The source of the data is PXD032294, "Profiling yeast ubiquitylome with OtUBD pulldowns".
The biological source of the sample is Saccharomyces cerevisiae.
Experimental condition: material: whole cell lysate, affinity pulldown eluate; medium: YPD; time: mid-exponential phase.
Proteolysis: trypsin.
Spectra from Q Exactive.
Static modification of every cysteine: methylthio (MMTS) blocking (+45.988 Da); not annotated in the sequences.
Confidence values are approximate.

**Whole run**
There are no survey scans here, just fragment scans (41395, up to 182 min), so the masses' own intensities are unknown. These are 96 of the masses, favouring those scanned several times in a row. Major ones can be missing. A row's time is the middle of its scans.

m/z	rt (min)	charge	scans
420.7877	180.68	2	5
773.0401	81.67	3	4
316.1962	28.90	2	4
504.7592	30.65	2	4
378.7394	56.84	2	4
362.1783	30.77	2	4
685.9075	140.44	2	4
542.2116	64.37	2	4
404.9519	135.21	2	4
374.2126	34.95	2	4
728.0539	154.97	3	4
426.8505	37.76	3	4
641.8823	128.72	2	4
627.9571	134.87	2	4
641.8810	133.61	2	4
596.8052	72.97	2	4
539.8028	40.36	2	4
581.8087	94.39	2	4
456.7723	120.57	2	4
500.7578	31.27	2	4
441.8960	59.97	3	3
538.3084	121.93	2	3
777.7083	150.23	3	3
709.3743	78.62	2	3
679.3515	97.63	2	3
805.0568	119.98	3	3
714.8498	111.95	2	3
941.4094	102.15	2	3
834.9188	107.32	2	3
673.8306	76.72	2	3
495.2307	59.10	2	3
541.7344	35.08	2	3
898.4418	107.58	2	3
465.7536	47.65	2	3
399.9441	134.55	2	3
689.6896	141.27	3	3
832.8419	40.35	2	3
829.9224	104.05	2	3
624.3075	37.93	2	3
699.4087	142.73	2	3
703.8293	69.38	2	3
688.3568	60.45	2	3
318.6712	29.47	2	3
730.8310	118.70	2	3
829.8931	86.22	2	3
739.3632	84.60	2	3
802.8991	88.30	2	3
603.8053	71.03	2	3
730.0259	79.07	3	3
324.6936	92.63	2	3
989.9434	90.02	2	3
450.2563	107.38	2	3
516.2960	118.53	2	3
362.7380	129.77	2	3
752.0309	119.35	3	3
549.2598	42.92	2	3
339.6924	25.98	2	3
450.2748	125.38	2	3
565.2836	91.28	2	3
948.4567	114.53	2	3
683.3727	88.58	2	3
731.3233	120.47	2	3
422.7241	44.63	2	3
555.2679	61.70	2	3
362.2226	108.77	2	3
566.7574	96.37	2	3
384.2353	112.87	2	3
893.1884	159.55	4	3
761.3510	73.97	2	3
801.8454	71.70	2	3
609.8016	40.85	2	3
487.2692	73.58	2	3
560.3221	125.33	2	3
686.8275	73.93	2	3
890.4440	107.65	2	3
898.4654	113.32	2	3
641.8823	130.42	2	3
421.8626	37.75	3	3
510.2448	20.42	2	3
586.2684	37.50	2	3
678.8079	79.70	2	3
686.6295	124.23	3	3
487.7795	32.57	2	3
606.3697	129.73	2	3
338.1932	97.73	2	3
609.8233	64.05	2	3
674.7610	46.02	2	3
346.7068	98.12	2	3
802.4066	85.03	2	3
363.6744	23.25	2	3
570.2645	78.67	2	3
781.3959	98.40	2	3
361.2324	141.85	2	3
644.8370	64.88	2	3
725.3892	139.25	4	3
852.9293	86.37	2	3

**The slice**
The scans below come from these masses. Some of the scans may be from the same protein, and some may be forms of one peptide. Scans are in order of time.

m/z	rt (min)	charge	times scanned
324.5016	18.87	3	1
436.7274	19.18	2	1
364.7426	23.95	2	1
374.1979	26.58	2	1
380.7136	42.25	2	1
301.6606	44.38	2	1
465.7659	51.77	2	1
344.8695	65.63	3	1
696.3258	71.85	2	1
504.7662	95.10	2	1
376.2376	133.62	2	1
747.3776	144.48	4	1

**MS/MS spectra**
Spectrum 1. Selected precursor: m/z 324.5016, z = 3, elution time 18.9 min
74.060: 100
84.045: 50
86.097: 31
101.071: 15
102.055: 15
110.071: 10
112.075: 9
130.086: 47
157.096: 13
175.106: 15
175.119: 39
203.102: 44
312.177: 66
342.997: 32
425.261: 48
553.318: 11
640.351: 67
Peptide: TTESQLHR
Confidence: almost certain
Fragment matches: 74.060 (a1), 84.045 (Imm-E-18), 86.097 (Imm-L/I), 101.071 (Imm-Q), 102.055 (Imm-E), 110.071 (Imm-H), 175.106 (a2), 175.119 (y1), 203.102 (b2), 312.177 (y2), 425.261 (y3), 553.318 (y4), 640.351 (y5)

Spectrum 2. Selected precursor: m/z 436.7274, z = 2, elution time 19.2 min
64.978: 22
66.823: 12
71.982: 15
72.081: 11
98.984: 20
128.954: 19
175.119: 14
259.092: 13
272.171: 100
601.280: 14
Peptide: EEVKDPR
Confidence: highly likely
Fragment matches: 72.081 (Imm-V), 175.119 (y1), 259.092 (b2), 272.171 (y2), 601.280 (b5)

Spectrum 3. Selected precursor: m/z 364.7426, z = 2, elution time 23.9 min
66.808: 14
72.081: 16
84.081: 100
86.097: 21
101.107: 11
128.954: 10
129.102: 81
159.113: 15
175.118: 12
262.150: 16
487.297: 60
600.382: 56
Peptide: KLAAAVR
Confidence: almost certain
Fragment matches: 72.081 (Imm-V), 84.081 (Imm-K-17), 86.097 (Imm-L/I), 101.107 (a1), 175.118 (y1), 487.297 (y5), 600.382 (y6)

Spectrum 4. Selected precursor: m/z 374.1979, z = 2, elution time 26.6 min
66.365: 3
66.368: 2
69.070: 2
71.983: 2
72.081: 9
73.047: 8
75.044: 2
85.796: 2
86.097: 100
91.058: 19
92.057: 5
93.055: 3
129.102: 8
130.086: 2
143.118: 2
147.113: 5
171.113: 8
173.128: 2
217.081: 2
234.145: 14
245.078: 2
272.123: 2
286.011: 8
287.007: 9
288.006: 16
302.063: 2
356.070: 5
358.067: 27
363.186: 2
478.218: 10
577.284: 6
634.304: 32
Peptide: IGVDESK
Confidence: almost certain
Fragment matches: 72.081 (Imm-V), 86.097 (Imm-L/I), 129.102 (y1-18), 130.086 (y1-17), 143.118 (a2), 147.113 (y1), 171.113 (b2), 217.081 (internal ES), 234.145 (y2), 245.078 (internal DE), 272.123 (internal GVD), 363.186 (y3), 478.218 (y4), 577.284 (y5), 634.304 (y6)

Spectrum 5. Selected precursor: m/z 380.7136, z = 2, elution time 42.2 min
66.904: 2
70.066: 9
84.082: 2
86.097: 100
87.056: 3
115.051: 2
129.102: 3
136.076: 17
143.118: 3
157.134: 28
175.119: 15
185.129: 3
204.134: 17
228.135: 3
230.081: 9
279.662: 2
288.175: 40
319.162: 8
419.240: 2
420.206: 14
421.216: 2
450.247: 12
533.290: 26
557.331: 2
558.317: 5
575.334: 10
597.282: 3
Peptide: GGILTDGK
Confidence: almost certain
Fragment matches: 84.082 (Imm-K-17), 86.097 (Imm-L/I), 87.056 (a2), 115.051 (b2), 129.102 (y1-18), 204.134 (y2), 228.135 (b3), 319.162 (y3), 420.206 (y4), 533.290 (y5)

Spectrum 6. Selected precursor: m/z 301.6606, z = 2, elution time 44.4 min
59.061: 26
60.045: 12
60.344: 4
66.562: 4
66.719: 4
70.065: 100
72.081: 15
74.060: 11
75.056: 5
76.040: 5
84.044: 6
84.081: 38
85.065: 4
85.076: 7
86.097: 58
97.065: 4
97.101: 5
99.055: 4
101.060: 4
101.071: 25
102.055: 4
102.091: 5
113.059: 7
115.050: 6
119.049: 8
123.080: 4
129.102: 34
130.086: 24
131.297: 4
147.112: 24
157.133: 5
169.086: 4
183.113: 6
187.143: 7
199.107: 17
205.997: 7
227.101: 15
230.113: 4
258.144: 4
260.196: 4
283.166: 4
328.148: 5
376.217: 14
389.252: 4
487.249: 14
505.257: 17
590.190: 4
Peptide: none found

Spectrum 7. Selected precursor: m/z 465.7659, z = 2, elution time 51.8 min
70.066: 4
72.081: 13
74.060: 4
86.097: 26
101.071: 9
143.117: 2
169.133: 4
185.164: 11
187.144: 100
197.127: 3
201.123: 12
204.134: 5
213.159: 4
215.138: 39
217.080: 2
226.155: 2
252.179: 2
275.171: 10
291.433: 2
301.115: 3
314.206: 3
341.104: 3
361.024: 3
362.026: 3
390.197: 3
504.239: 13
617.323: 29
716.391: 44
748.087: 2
Peptide: TLVINDAGK
Confidence: almost certain
Fragment matches: 72.081 (Imm-V), 74.060 (a1), 86.097 (Imm-L/I), 185.164 (internal LV-28), 187.144 (a2), 197.127 (b2-18), 204.134 (y2), 213.159 (internal LV), 215.138 (b2), 275.171 (y3), 301.115 (internal NDA), 314.206 (b3), 390.197 (y4), 504.239 (y5), 617.323 (y6), 716.391 (y7)

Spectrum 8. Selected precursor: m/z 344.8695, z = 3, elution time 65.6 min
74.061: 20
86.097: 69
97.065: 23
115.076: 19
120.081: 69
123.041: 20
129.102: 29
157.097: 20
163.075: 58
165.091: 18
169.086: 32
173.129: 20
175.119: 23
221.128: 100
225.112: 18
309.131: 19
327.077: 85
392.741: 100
Peptide: not identified

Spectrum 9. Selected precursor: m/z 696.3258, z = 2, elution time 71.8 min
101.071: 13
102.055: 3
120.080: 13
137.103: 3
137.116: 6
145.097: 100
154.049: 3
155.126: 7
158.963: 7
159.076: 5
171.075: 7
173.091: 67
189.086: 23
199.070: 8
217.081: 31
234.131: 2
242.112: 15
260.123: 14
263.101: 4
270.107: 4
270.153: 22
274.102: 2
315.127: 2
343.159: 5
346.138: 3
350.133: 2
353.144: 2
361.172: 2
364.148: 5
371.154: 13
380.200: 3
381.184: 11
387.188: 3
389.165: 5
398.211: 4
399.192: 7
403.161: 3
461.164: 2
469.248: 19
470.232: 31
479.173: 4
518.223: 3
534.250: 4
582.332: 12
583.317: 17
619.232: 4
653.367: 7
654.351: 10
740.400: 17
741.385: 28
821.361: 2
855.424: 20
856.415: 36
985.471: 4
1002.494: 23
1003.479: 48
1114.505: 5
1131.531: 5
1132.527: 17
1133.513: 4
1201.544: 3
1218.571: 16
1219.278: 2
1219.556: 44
Peptide: no reliable match

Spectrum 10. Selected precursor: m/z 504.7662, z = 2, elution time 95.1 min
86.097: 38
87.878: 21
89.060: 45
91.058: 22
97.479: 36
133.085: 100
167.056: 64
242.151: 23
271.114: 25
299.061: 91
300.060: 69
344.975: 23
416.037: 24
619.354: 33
Peptide: no peptide assigned

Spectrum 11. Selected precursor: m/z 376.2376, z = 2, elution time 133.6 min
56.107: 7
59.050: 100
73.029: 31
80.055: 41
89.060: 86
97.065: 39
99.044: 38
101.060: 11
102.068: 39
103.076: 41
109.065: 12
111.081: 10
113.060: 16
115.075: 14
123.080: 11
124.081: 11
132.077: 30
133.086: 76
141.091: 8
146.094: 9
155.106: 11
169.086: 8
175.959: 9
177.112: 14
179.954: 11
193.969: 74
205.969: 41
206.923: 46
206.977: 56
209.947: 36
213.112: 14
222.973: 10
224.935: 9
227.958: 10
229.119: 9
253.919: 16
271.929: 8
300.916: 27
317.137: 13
Peptide: no confident match

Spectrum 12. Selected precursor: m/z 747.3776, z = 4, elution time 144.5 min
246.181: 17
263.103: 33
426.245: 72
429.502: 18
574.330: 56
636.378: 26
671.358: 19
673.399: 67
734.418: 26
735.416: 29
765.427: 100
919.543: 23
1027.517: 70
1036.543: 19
Peptide: RAPTPLEFDIYNNDHFHFVVAGASLR
Confidence: highly likely
Fragment matches: 263.103 (internal FD), 426.245 (b4), 574.330 (y6), 636.378 (b6), 673.399 (y7), 765.427 (b7), 919.543 (y9), 1027.517 (b9)

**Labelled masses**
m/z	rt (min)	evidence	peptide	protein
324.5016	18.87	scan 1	TTESQLHR	ARO4 (or a close relative)
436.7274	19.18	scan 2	EEVKDPR	OYE2
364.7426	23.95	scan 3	KLAAAVR	ARO4
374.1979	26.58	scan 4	IGVDESK	GRS1
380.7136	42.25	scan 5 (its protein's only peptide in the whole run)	GGILTDGK	HSP150 (or a close relative) (rests on one peptide)
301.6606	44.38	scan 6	unlabelled	-
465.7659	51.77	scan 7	TLVINDAGK	RPL38
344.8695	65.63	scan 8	unlabelled	-
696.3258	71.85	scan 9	unlabelled	-
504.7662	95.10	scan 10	unlabelled	-
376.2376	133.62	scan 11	unlabelled	-
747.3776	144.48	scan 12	RAPTPLEFDIYNNDHFHFVVAGASLR	UBA1

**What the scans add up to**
- Scans 1 and 3: 2 peptides of Phospho-2-dehydro-3-deoxyheptonate aldolase, tyrosine-inhibited (ARO4, P32449). These scans cover residues 181-188 and 356-362 of its 370 residues. 1 of the peptides could also come from a close relative.